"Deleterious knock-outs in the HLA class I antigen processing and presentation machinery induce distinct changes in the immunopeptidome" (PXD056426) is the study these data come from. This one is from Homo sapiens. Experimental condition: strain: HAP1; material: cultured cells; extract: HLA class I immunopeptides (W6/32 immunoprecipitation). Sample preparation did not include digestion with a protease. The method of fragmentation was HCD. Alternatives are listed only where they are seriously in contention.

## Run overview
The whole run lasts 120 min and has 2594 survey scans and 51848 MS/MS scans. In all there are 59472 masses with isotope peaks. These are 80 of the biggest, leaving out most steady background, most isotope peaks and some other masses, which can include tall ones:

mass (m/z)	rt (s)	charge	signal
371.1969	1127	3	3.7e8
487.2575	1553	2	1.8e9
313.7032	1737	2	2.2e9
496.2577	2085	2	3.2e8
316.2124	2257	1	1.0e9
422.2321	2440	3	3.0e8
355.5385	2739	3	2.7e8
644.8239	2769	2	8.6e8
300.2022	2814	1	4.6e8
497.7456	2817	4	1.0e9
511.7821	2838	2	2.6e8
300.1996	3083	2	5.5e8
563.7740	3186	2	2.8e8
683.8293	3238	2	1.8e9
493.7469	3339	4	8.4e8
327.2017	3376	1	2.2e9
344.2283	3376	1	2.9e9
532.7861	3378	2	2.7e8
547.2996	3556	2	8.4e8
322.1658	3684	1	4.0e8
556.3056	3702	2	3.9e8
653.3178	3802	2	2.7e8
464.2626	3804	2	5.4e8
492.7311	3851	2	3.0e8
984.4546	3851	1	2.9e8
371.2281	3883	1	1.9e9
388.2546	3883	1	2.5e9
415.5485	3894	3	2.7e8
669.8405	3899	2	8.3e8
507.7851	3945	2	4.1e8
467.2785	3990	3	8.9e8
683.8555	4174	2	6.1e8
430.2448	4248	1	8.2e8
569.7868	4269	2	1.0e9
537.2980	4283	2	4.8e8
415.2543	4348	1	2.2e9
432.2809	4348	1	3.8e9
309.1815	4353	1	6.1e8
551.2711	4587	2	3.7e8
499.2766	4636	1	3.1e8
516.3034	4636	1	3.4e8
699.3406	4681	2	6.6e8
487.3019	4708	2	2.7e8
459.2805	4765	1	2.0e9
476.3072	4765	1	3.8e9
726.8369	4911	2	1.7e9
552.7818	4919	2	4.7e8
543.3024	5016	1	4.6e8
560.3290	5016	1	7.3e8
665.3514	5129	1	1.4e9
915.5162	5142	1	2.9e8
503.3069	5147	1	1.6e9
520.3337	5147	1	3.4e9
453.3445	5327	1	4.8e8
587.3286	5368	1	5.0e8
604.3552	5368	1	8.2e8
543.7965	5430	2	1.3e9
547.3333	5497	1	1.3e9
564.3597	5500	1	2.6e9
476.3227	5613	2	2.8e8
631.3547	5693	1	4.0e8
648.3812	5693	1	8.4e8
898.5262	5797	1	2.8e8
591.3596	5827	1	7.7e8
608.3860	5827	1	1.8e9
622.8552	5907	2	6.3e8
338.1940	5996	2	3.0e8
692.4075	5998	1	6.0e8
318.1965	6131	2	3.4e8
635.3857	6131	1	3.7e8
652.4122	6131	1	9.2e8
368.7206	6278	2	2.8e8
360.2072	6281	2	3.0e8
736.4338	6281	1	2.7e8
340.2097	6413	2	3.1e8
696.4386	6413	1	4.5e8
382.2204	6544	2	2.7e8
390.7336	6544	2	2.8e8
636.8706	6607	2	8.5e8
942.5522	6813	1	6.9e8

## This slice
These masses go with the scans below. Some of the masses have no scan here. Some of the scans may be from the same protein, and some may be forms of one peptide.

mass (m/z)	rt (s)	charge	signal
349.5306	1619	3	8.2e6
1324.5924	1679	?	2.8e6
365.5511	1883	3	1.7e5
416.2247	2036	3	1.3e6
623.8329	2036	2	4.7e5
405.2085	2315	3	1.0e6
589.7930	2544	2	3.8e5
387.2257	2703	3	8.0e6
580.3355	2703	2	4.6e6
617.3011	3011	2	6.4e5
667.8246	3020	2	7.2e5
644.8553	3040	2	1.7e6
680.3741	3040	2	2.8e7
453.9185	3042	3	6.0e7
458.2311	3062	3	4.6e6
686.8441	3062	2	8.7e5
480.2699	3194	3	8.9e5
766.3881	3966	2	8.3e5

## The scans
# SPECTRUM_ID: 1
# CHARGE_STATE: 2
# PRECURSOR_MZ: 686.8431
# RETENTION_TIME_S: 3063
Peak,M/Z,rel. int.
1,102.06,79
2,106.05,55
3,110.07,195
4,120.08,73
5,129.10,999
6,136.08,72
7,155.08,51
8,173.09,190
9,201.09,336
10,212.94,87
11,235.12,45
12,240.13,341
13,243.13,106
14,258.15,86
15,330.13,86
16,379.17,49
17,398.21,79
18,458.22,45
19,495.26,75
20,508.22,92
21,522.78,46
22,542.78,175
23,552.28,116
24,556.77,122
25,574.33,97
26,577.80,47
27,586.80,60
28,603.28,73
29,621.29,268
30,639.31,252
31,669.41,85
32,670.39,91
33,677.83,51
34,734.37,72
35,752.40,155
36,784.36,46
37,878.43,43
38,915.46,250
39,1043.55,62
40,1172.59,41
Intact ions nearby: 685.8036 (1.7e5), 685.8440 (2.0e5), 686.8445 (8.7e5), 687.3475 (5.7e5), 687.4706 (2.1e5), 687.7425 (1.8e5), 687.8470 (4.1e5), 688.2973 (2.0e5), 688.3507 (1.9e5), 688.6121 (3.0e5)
Peaks accounted for: 398.21 -> y3 +HEL, 495.26 -> y4 +P, 552.28 -> y5 +G, 639.31 -> y6 +S, 752.40 -> y7 +I, 915.46 -> y8 +Y, 1043.55 -> y9 +K, 1172.59 -> y10 +E, 586.80 -> y10(2+), 201.09 -> b2 +AE, 330.13 -> b3 +E, 458.22 -> b4 +K, 621.29 -> b5 +Y, 734.37 -> b6 +I, 878.43 -> b8 +SG, 556.77 -> b10(2+) +PH, 243.13 -> y2-H2O, 577.80 -> y10-H2O(2+), 603.28 -> b5-H2O, 173.09 -> a2, 677.83 -> parent-H2O(2+), 155.08 -> internal GP, 235.12 -> internal PH, 240.13 -> internal EK-H2O, 258.15 -> internal EK, 379.17 -> internal SGPH, 102.06 -> imm(E), 110.07 -> imm(H), 136.08 -> imm(Y)
Call: AEEKYISGPHEL (confidence 99%)
From: Centromere protein F (CENPF, P49454)

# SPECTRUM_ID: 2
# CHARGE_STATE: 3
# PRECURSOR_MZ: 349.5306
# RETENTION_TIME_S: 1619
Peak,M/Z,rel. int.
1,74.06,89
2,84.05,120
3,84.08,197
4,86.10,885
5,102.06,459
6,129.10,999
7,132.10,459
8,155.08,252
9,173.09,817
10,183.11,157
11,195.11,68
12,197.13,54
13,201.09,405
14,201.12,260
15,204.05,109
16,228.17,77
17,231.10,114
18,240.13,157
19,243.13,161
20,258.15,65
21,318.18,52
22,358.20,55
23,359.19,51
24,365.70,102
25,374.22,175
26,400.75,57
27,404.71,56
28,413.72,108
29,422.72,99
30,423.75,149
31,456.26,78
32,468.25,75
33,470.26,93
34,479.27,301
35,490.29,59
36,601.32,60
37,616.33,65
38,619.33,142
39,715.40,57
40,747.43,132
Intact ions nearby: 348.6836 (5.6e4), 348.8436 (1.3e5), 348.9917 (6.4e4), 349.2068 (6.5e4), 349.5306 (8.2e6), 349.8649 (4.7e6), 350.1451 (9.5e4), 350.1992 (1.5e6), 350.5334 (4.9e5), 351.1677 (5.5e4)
Peaks accounted for: 132.10 -> y1 +L, 490.29 -> y4 +KTE, 619.33 -> y5 +E, 747.43 -> y6 +K, 374.22 -> y6(2+), 423.75 -> y7(2+) +V, 201.09 -> b2 +AE, 243.13 -> y2-H2O, 601.32 -> y5-H2O, 365.70 -> y6-NH3(2+), 479.27 -> y8-H2O(2+), 173.09 -> a2, 228.17 -> internal VK, 231.10 -> internal TE, 240.13 -> internal KE-H2O, 258.15 -> internal KE, 359.19 -> internal EKT, 74.06 -> imm(T), 84.05 -> imm(E-H2O), 84.08 -> imm(K-NH3), 86.10 -> imm(L/I), 102.06 -> imm(E)
Call: AEVKEKTEL (confidence 99%)
From: Centromere protein F (CENPF, P49454)

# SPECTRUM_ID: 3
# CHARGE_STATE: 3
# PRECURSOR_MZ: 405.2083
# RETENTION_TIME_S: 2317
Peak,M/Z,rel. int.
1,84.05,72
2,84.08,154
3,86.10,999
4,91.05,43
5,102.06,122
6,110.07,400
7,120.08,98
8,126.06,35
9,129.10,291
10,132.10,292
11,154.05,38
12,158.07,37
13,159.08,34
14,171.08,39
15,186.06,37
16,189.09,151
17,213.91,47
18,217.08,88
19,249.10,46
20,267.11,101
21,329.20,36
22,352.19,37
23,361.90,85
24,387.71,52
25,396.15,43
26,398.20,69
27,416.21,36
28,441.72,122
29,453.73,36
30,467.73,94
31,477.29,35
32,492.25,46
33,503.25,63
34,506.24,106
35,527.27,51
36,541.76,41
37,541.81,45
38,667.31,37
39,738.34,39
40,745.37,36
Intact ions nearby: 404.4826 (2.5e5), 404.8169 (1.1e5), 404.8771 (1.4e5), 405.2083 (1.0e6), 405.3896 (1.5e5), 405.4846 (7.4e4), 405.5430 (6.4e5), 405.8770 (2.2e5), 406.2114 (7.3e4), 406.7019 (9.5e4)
Peaks accounted for: 132.10 -> y1 +L, 217.08 -> b2 +SE, 416.21 -> b4 +KA, 503.25 -> b5 +S, 745.37 -> b7 +IE, 441.72 -> b8(2+) +H, 506.24 -> b9(2+) +E, 541.76 -> b10(2+) +A, 398.20 -> b4-H2O, 189.09 -> a2, 159.08 -> internal AS, 249.10 -> internal EH-H2O, 267.11 -> internal EH, 396.15 -> internal EHE, 84.05 -> imm(E-H2O), 84.08 -> imm(K-NH3), 86.10 -> imm(L/I), 102.06 -> imm(E), 110.07 -> imm(H)
Call: SEKASIEHEAL (confidence 99%)
From: Centromere protein F (CENPF, P49454)

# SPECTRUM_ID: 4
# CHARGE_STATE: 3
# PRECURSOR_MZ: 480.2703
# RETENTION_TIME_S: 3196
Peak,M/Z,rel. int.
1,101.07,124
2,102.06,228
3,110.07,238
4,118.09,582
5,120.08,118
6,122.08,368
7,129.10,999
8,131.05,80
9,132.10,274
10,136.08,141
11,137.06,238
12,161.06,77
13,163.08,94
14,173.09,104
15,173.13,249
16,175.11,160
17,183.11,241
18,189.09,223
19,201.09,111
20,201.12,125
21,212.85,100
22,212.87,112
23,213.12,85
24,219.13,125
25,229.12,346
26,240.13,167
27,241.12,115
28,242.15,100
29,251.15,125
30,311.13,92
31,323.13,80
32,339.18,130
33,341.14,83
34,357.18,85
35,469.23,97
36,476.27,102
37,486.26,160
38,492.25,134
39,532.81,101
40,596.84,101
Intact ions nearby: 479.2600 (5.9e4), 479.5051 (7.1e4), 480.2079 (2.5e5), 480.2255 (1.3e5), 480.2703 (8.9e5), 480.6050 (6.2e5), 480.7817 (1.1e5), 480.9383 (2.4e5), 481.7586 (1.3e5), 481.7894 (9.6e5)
Peaks accounted for: 118.09 -> y1 +V, 486.26 -> b4, 476.27 -> b8(2+), 532.81 -> b9(2+) +L, 596.84 -> b10(2+) +Q, 229.12 -> y2-H2O, 357.18 -> y3-H2O, 240.13 -> b2-H2O, 241.12 -> b2-NH3, 469.23 -> b4-NH3, 101.07 -> imm(Q), 102.06 -> imm(E), 110.07 -> imm(H)
Call: KELDSKLHLQEV (confidence 90%)
From: Centromere protein F (CENPF, P49454)

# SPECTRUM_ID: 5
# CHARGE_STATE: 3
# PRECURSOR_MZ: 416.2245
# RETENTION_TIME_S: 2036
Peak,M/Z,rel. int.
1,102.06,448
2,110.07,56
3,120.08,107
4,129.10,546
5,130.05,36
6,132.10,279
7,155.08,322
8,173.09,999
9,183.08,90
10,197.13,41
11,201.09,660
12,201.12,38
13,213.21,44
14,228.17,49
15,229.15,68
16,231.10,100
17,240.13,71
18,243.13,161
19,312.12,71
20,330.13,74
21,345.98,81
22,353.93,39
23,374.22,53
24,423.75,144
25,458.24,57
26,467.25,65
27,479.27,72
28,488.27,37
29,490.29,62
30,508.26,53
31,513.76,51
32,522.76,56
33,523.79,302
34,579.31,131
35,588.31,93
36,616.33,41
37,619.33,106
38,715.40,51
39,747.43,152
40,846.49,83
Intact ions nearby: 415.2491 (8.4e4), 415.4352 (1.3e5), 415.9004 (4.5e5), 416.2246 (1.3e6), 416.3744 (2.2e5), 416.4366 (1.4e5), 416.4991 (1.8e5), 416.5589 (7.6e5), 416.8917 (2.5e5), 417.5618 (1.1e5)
Against scan 2, this peptide measures about 200.08 Da heavier. Recurring here: that scan's b2, y1, y4, y5, y6, y6(2+) and y7(2+).
Peaks accounted for: 132.10 -> y1 +L, 490.29 -> y4 +KTE, 619.33 -> y5 +E, 747.43 -> y6 +K, 374.22 -> y6(2+), 846.49 -> y7 +V, 423.75 -> y7(2+), 488.27 -> y8(2+) +E, 523.79 -> y9(2+) +A, 588.31 -> y10(2+) +E, 201.09 -> b2 +AE, 243.13 -> y2-H2O, 479.27 -> y8-H2O(2+), 579.31 -> y10-H2O(2+), 183.08 -> b2-H2O, 173.09 -> a2, 228.17 -> internal VK, 231.10 -> internal TE, 312.12 -> internal EAE-H2O, 330.13 -> internal EAE, 102.06 -> imm(E)
Call: AEAEVKEKTEL (confidence 99%)
From: Centromere protein F (CENPF, P49454)

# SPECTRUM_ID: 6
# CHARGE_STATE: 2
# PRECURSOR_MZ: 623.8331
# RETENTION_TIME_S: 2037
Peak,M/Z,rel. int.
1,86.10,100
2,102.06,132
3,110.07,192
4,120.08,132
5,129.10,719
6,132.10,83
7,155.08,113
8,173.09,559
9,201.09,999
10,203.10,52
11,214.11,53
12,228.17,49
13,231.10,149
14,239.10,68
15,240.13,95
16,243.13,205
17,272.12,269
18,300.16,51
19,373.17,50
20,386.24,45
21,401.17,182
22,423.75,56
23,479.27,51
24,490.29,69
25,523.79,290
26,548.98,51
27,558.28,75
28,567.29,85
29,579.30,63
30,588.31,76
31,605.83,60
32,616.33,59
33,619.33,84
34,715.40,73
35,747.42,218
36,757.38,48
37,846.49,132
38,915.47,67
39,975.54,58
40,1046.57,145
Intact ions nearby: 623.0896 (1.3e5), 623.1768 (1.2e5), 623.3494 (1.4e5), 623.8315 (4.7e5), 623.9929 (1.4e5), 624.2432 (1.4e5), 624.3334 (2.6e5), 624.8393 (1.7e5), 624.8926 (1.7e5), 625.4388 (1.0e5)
Same neutral mass as scan 5, in a different charge state and at about the same time. Recurring here: that scan's y1, y4, y5, y6, y7, y7(2+), y9(2+) and y10(2+).
Peaks accounted for: 132.10 -> y1 +L, 490.29 -> y4 +KTE, 619.33 -> y5 +E, 747.42 -> y6 +K, 846.49 -> y7 +V, 423.75 -> y7(2+), 975.54 -> y8 +E, 1046.57 -> y9 +A, 523.79 -> y9(2+), 588.31 -> y10(2+) +E, 201.09 -> b2 +AE, 272.12 -> b3 +A, 401.17 -> b4 +E, 757.38 -> b7 +VKE, 558.28 -> b10(2+) +KTE, 243.13 -> y2-H2O, 479.27 -> y8-H2O(2+), 579.30 -> y10-H2O(2+), 173.09 -> a2, 373.17 -> a4, 203.10 -> internal TE-CO, 228.17 -> internal VK, 231.10 -> internal TE, 300.16 -> internal AEV, 386.24 -> internal KEK, 86.10 -> imm(L/I), 102.06 -> imm(E)
Call: AEAEVKEKTEL (confidence 99%)
From: Centromere protein F (CENPF, P49454)

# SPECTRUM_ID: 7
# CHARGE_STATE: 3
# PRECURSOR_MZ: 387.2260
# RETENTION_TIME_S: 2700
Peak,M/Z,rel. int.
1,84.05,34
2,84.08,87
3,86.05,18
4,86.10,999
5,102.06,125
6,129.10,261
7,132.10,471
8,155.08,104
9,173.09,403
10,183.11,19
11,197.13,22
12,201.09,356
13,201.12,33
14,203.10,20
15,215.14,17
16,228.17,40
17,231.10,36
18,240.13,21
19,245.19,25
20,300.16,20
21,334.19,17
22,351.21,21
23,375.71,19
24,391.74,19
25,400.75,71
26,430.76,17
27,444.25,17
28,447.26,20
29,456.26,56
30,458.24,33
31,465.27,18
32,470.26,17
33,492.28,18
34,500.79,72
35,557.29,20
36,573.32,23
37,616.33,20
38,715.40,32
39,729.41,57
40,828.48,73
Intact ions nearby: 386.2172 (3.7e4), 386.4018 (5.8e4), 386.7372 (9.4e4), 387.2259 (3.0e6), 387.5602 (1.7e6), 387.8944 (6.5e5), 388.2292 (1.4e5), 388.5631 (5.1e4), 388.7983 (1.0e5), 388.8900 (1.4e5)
Relative to scan 2, this peptide measures about 113.09 Da heavier. Recurring here: that scan's b2 and y1. Moved by the same mass, divided by the ion's charge: scan 2's y6(2+) to 430.76 (y7(2+) here).
Peaks accounted for: 132.10 -> y1 +L, 245.19 -> y2 +L, 430.76 -> y7(2+), 201.09 -> b2 +AE, 300.16 -> b3 +V, 557.29 -> b5 +KE, 458.24 -> b8(2+) +KTE, 334.19 -> b6-H2O(2+), 173.09 -> a2, 203.10 -> internal TE-CO, 228.17 -> internal VK, 231.10 -> internal TE, 84.05 -> imm(E-H2O), 84.08 -> imm(K-NH3), 86.10 -> imm(L/I), 102.06 -> imm(E)
Call: AEVKEKTELL (confidence 99%)
From: Centromere protein F (CENPF, P49454)

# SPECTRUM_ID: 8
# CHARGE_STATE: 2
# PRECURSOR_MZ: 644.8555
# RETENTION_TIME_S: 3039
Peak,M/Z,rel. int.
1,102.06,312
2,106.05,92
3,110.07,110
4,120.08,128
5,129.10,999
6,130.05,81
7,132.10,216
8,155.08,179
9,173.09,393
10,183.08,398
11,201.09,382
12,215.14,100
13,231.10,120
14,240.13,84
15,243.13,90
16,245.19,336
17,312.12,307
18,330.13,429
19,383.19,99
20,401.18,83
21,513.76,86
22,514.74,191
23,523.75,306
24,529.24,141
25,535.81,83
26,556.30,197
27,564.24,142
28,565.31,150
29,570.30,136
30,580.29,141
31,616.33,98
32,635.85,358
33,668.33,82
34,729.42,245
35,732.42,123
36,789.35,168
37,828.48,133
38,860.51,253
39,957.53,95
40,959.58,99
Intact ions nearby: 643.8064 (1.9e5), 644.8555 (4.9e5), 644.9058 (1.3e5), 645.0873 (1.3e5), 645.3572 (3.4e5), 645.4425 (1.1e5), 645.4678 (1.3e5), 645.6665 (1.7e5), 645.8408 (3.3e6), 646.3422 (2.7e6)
Relative to scan 7, the neutral mass is about 129.04 Da heavier. Shared peaks include that scan's y1 and y2. Shifted by that mass: scan 7's b2 to 330.13 (b3 here).
Peaks accounted for: 132.10 -> y1 +L, 245.19 -> y2 +L, 732.42 -> y6, 860.51 -> y7 +K, 959.58 -> y8 +V, 201.09 -> b2 +EA, 330.13 -> b3 +E, 535.81 -> y9-H2O(2+), 183.08 -> b2-H2O, 312.12 -> b3-H2O, 668.33 -> b6-H2O, 513.76 -> b9-H2O(2+), 570.30 -> b10-H2O(2+), 102.06 -> a1, 173.09 -> a2, 635.85 -> parent-H2O(2+), 215.14 -> internal EL-CO, 231.10 -> internal TE, 243.13 -> internal EL
Call: EAEVKEKTELL (confidence 99%)
From: Centromere protein F (CENPF, P49454)

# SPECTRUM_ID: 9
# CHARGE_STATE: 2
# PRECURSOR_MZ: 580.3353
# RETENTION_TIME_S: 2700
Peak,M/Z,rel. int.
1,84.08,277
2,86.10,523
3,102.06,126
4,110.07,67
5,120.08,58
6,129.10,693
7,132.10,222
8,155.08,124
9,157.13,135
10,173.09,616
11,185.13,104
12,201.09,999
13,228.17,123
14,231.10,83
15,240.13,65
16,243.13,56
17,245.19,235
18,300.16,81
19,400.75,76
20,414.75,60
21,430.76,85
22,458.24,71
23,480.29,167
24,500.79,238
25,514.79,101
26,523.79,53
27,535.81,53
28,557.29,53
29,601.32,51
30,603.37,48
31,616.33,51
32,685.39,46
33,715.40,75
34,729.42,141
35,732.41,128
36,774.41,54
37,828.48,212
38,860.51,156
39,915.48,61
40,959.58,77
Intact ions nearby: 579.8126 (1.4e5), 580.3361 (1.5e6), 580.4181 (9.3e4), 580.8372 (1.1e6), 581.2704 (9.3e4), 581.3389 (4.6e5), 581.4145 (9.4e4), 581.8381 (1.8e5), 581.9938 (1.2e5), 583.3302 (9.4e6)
The same neutral mass as scan 7, in a different charge state and at about the same time. Recurring here: scan 7's b2, b3, b5, b8(2+), y1, y2 and y7(2+).
Peaks accounted for: 132.10 -> y1 +L, 245.19 -> y2 +L, 603.37 -> y5 +KTE, 732.41 -> y6 +E, 860.51 -> y7 +K, 430.76 -> y7(2+), 959.58 -> y8 +V, 480.29 -> y8(2+), 201.09 -> b2 +AE, 300.16 -> b3 +V, 557.29 -> b5 +KE, 685.39 -> b6 +K, 915.48 -> b8 +TE, 458.24 -> b8(2+), 514.79 -> b9(2+) +L, 535.81 -> y9-H2O(2+), 173.09 -> a2, 228.17 -> internal VK, 231.10 -> internal TE, 243.13 -> internal EL, 84.08 -> imm(K-NH3), 86.10 -> imm(L/I), 102.06 -> imm(E)
Call: AEVKEKTELL (confidence 99%)
From: Centromere protein F (CENPF, P49454)

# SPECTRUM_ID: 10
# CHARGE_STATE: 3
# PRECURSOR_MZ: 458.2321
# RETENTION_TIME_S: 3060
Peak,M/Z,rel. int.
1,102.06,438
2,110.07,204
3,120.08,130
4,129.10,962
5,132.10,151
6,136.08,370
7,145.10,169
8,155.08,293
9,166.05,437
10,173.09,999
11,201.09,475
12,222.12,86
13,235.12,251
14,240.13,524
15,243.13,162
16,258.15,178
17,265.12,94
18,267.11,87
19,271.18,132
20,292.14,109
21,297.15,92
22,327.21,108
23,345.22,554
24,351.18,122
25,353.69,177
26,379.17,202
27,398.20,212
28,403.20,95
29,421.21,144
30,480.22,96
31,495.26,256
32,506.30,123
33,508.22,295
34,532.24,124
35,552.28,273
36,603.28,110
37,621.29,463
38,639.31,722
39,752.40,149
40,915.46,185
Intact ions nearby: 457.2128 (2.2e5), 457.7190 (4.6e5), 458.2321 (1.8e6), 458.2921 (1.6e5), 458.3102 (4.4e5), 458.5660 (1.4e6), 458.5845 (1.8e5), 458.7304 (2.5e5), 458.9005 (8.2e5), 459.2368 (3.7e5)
Same neutral mass as scan 1, in a different charge state and at about the same time. The peaks in common include that scan's b2, b5, y3, y4, y5, y6, y7 and y8.
Peaks accounted for: 132.10 -> y1 +L, 398.20 -> y3 +HE, 495.26 -> y4 +P, 552.28 -> y5 +G, 639.31 -> y6 +S, 752.40 -> y7 +I, 915.46 -> y8 +Y, 201.09 -> b2 +AE, 621.29 -> b5 +EKY, 243.13 -> y2-H2O, 603.28 -> b5-H2O, 173.09 -> a2, 155.08 -> internal GP, 235.12 -> internal PH, 240.13 -> internal EK-H2O, 258.15 -> internal EK, 267.11 -> internal HE, 292.14 -> internal GPH, 379.17 -> internal SGPH, 403.20 -> internal EKY-H2O, 421.21 -> internal EKY, 102.06 -> imm(E), 110.07 -> imm(H), 136.08 -> imm(Y)
Call: AEEKYISGPHEL (confidence 99%)
From: Centromere protein F (CENPF, P49454)

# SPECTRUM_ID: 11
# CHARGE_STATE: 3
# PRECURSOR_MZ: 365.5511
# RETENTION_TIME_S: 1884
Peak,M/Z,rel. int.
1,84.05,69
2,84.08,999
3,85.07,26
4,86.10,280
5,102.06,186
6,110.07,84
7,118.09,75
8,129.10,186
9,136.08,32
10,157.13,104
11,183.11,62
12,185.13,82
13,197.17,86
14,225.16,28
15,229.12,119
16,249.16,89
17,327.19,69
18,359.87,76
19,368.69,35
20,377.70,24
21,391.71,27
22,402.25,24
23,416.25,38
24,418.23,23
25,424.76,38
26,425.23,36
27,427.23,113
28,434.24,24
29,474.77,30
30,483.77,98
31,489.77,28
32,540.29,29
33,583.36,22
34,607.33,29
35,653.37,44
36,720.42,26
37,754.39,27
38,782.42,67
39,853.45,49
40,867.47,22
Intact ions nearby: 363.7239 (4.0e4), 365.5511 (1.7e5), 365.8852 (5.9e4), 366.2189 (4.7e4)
Peaks accounted for: 118.09 -> y1 +V, 540.29 -> y4 +RHE, 653.37 -> y5 +I, 327.19 -> y5(2+), 782.42 -> y6 +E, 391.71 -> y6(2+), 853.45 -> y7 +A, 427.23 -> y7(2+), 483.77 -> y8(2+) +L, 424.76 -> b7(2+), 229.12 -> y2-H2O, 418.23 -> y7-H2O(2+), 474.77 -> y8-H2O(2+), 225.16 -> b2-NH3, 416.25 -> b7-NH3(2+), 359.87 -> parent-NH3(3+), 84.05 -> imm(E-H2O), 84.08 -> imm(K-NH3), 86.10 -> imm(L/I), 102.06 -> imm(E), 110.07 -> imm(H)
Call: KLAEIRHEV (confidence 99%)
From: Zinc finger MYM-type protein 5 (ZMYM5, Q9UJ78)

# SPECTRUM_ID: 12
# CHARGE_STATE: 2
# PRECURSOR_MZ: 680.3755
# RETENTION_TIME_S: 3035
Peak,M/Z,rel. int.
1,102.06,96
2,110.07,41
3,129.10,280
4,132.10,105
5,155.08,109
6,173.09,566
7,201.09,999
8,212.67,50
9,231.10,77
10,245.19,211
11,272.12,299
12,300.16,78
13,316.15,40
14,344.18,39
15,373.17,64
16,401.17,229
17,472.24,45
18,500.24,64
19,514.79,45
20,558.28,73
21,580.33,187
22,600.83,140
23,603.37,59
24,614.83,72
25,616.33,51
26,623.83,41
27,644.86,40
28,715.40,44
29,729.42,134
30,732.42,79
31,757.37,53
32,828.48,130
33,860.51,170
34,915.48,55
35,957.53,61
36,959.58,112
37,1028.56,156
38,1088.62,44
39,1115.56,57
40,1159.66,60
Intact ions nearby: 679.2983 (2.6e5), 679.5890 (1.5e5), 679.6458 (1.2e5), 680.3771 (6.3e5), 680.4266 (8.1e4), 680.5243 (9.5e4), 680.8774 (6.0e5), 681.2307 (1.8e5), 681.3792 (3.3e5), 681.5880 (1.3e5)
Against scan 8, this peptide measures about 71.04 Da heavier. Recurring here: that scan's y1, y2, y6, y7 and y8. Moved by the same mass: that scan's b2 to 272.12 (b3 here), b3 to 401.17 (b4 here).
Peaks accounted for: 132.10 -> y1 +L, 245.19 -> y2 +L, 603.37 -> y5 +KTE, 732.42 -> y6 +E, 860.51 -> y7 +K, 959.58 -> y8 +V, 1088.62 -> y9 +E, 1159.66 -> y10 +A, 580.33 -> y10(2+), 644.86 -> y11(2+) +E, 201.09 -> b2 +AE, 272.12 -> b3 +A, 401.17 -> b4 +E, 500.24 -> b5 +V, 757.37 -> b7 +KE, 1115.56 -> b10 +KTE, 558.28 -> b10(2+), 614.83 -> b11(2+) +L, 173.09 -> a2, 373.17 -> a4, 472.24 -> a5, 231.10 -> internal TE, 300.16 -> internal AEV, 344.18 -> internal TEL, 102.06 -> imm(E)
Call: AEAEVKEKTELL (confidence 99%)
From: Centromere protein F (CENPF, P49454)

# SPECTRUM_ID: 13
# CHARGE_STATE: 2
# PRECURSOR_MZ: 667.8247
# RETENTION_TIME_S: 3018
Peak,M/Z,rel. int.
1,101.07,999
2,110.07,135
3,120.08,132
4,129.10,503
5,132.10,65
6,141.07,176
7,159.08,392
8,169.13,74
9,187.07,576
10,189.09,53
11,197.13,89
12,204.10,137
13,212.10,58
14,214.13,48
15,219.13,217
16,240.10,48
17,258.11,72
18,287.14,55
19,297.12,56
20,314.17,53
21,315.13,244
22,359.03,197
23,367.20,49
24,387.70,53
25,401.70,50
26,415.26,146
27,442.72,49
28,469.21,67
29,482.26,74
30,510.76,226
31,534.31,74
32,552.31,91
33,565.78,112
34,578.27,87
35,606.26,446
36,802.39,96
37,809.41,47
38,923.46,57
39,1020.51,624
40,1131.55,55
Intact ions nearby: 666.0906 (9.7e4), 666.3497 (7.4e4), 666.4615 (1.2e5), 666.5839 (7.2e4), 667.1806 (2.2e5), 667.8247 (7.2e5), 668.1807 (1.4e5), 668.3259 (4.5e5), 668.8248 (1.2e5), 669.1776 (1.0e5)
Peaks accounted for: 132.10 -> y1 +L, 219.13 -> y2 +S, 415.26 -> y4 +PV, 552.31 -> y5 +H, 809.41 -> y7 +EQ, 923.46 -> y8 +N, 1020.51 -> y9 +P, 510.76 -> y9(2+), 187.07 -> b2 +GE, 315.13 -> b3 +Q, 534.31 -> y5-H2O, 1131.55 -> y10-NH3, 565.78 -> y10-H2O(2+), 297.12 -> b3-H2O, 159.08 -> a2, 287.14 -> a3, 169.13 -> internal PV-CO, 197.13 -> internal PV, 212.10 -> internal PN, 240.10 -> internal EQ-H2O, 258.11 -> internal EQ, 469.21 -> internal EQPN, 606.26 -> internal PNEQH, 101.07 -> imm(Q), 110.07 -> imm(H)
Call: GEQPNEQHPVSL (confidence 99%)
From: Centromere protein F (CENPF, P49454)

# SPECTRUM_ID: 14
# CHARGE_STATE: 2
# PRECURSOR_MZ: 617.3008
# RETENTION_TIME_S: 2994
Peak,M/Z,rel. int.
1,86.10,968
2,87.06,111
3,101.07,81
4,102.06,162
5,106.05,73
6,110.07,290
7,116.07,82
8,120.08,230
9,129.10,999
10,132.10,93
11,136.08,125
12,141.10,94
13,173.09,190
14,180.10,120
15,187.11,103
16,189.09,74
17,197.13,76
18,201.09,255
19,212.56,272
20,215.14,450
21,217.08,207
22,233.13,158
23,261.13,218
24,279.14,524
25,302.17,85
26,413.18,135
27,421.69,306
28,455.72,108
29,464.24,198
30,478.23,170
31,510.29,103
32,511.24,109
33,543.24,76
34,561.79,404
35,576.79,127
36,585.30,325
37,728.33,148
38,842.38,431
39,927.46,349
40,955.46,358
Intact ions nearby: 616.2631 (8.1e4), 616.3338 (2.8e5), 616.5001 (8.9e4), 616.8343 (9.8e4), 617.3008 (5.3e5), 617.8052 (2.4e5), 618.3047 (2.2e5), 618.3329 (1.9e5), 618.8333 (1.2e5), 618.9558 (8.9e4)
Peaks accounted for: 132.10 -> y1 +L, 279.14 -> y2 +M(+15.99), 201.09 -> b2 +AE, 728.33 -> b6, 842.38 -> b7 +N, 421.69 -> b7(2+), 955.46 -> b8 +L, 478.23 -> b8(2+), 215.14 -> y2-CH4SO, 261.13 -> y2-H2O, 413.18 -> b7-NH3(2+), 543.24 -> b9-NH3(2+), 173.09 -> a2, 927.46 -> a8, 585.30 -> parent-CH4SO(2+), 86.10 -> imm(L/I), 87.06 -> imm(N), 101.07 -> imm(Q), 102.06 -> imm(E)
Call: AEERNQNLM(+15.99)L (confidence 99%)
From: Centromere protein F (CENPF, P49454)

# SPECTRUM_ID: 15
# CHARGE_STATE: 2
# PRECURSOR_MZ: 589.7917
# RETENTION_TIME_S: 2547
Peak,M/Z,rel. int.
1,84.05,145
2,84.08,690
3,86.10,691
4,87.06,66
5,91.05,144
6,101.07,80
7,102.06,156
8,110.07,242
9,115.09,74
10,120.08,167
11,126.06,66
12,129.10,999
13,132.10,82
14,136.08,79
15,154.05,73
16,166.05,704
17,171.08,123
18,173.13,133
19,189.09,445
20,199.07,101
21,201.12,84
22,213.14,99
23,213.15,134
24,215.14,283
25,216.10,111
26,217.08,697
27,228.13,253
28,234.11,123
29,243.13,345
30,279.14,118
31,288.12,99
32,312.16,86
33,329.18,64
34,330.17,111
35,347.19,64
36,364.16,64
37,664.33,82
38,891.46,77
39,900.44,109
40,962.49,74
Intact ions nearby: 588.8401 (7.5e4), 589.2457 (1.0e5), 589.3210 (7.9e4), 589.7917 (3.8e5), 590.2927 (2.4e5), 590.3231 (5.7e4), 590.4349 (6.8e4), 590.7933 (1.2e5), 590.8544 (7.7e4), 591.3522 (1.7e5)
Peaks accounted for: 166.05 -> y1 +M(+15.99), 279.14 -> y2 +I, 664.33 -> y5 +KQE, 891.46 -> y8 +GGL, 962.49 -> y9 +A, 217.08 -> b2 +SE, 288.12 -> b3 +A, 900.44 -> b9, 215.14 -> y2-CH4SO, 199.07 -> b2-H2O, 189.09 -> a2, 228.13 -> internal GGL, 84.05 -> imm(E-H2O), 84.08 -> imm(K-NH3), 86.10 -> imm(L/I), 101.07 -> imm(Q), 102.06 -> imm(E)
Call: SEAGGLKQEIM(+15.99) (confidence 99%)
From: Centromere protein F (CENPF, P49454)

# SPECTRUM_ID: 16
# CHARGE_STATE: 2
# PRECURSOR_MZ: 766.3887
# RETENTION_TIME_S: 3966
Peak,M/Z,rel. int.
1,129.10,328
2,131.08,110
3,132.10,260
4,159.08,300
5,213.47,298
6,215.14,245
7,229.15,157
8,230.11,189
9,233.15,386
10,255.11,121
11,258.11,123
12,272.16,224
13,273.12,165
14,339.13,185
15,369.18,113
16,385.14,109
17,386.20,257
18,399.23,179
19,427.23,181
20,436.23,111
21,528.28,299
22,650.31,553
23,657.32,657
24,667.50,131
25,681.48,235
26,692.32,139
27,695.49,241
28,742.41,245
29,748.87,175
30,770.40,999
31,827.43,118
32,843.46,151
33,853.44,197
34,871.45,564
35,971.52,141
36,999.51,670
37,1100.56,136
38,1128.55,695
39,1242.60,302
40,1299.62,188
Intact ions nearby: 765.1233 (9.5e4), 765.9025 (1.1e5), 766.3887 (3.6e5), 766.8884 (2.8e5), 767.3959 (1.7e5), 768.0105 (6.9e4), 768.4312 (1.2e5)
Peaks accounted for: 132.10 -> y1 +L, 233.15 -> y2 +T, 399.23 -> b3 +REI, 528.28 -> b4 +E, 657.32 -> b5 +E, 770.40 -> b6 +L, 871.45 -> b7 +T, 436.23 -> b7(2+), 999.51 -> b8 +Q, 1128.55 -> b9 +E, 1242.60 -> b10 +N, 1299.62 -> b11 +G, 650.31 -> b11(2+), 215.14 -> y2-H2O, 272.16 -> y3-H2O, 386.20 -> y4-H2O, 853.44 -> b7-H2O, 427.23 -> b7-H2O(2+), 692.32 -> b12-NH3(2+), 742.41 -> a6, 843.46 -> a7, 971.52 -> a8, 1100.56 -> a9, 131.08 -> internal GT-CO, 159.08 -> internal GT, 230.11 -> internal TQ, 255.11 -> internal NGT-H2O, 258.11 -> internal QE, 273.12 -> internal NGT
Call: REIEELTQENGTL (confidence 99%)
From: Centromere protein F (CENPF, P49454)

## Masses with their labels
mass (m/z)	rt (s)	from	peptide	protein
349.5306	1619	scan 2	AEVKEKTEL	CENPF
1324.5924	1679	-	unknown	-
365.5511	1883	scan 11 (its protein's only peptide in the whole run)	KLAEIRHEV	ZMYM5 (rests on one peptide)
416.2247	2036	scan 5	AEAEVKEKTEL	CENPF
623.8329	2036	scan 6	AEAEVKEKTEL	CENPF
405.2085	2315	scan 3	SEKASIEHEAL	CENPF
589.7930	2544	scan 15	SEAGGLKQEIM(+15.99)	CENPF
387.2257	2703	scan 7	AEVKEKTELL	CENPF
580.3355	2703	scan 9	AEVKEKTELL	CENPF
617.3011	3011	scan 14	AEERNQNLM(+15.99)L	CENPF
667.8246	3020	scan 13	GEQPNEQHPVSL	CENPF
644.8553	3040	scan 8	EAEVKEKTELL	CENPF
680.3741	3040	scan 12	AEAEVKEKTELL	CENPF
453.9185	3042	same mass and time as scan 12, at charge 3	AEAEVKEKTELL	CENPF
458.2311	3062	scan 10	AEEKYISGPHEL	CENPF
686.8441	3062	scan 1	AEEKYISGPHEL	CENPF
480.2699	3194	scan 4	KELDSKLHLQEV	CENPF
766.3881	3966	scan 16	REIEELTQENGTL	CENPF

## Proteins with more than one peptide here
- Scans 1, 2, 3, 4, 5, 6, 7, 8, 9, 10, 12, 13, 14, 15 and 16: 12 peptides of Centromere protein F (CENPF, P49454). These scans cover residues 967-979, 1092-1101, 1123-1133, 1268-1279, 1370-1381, 1805-1816, 1909-1919 and 2005-2016 of its 3114 residues.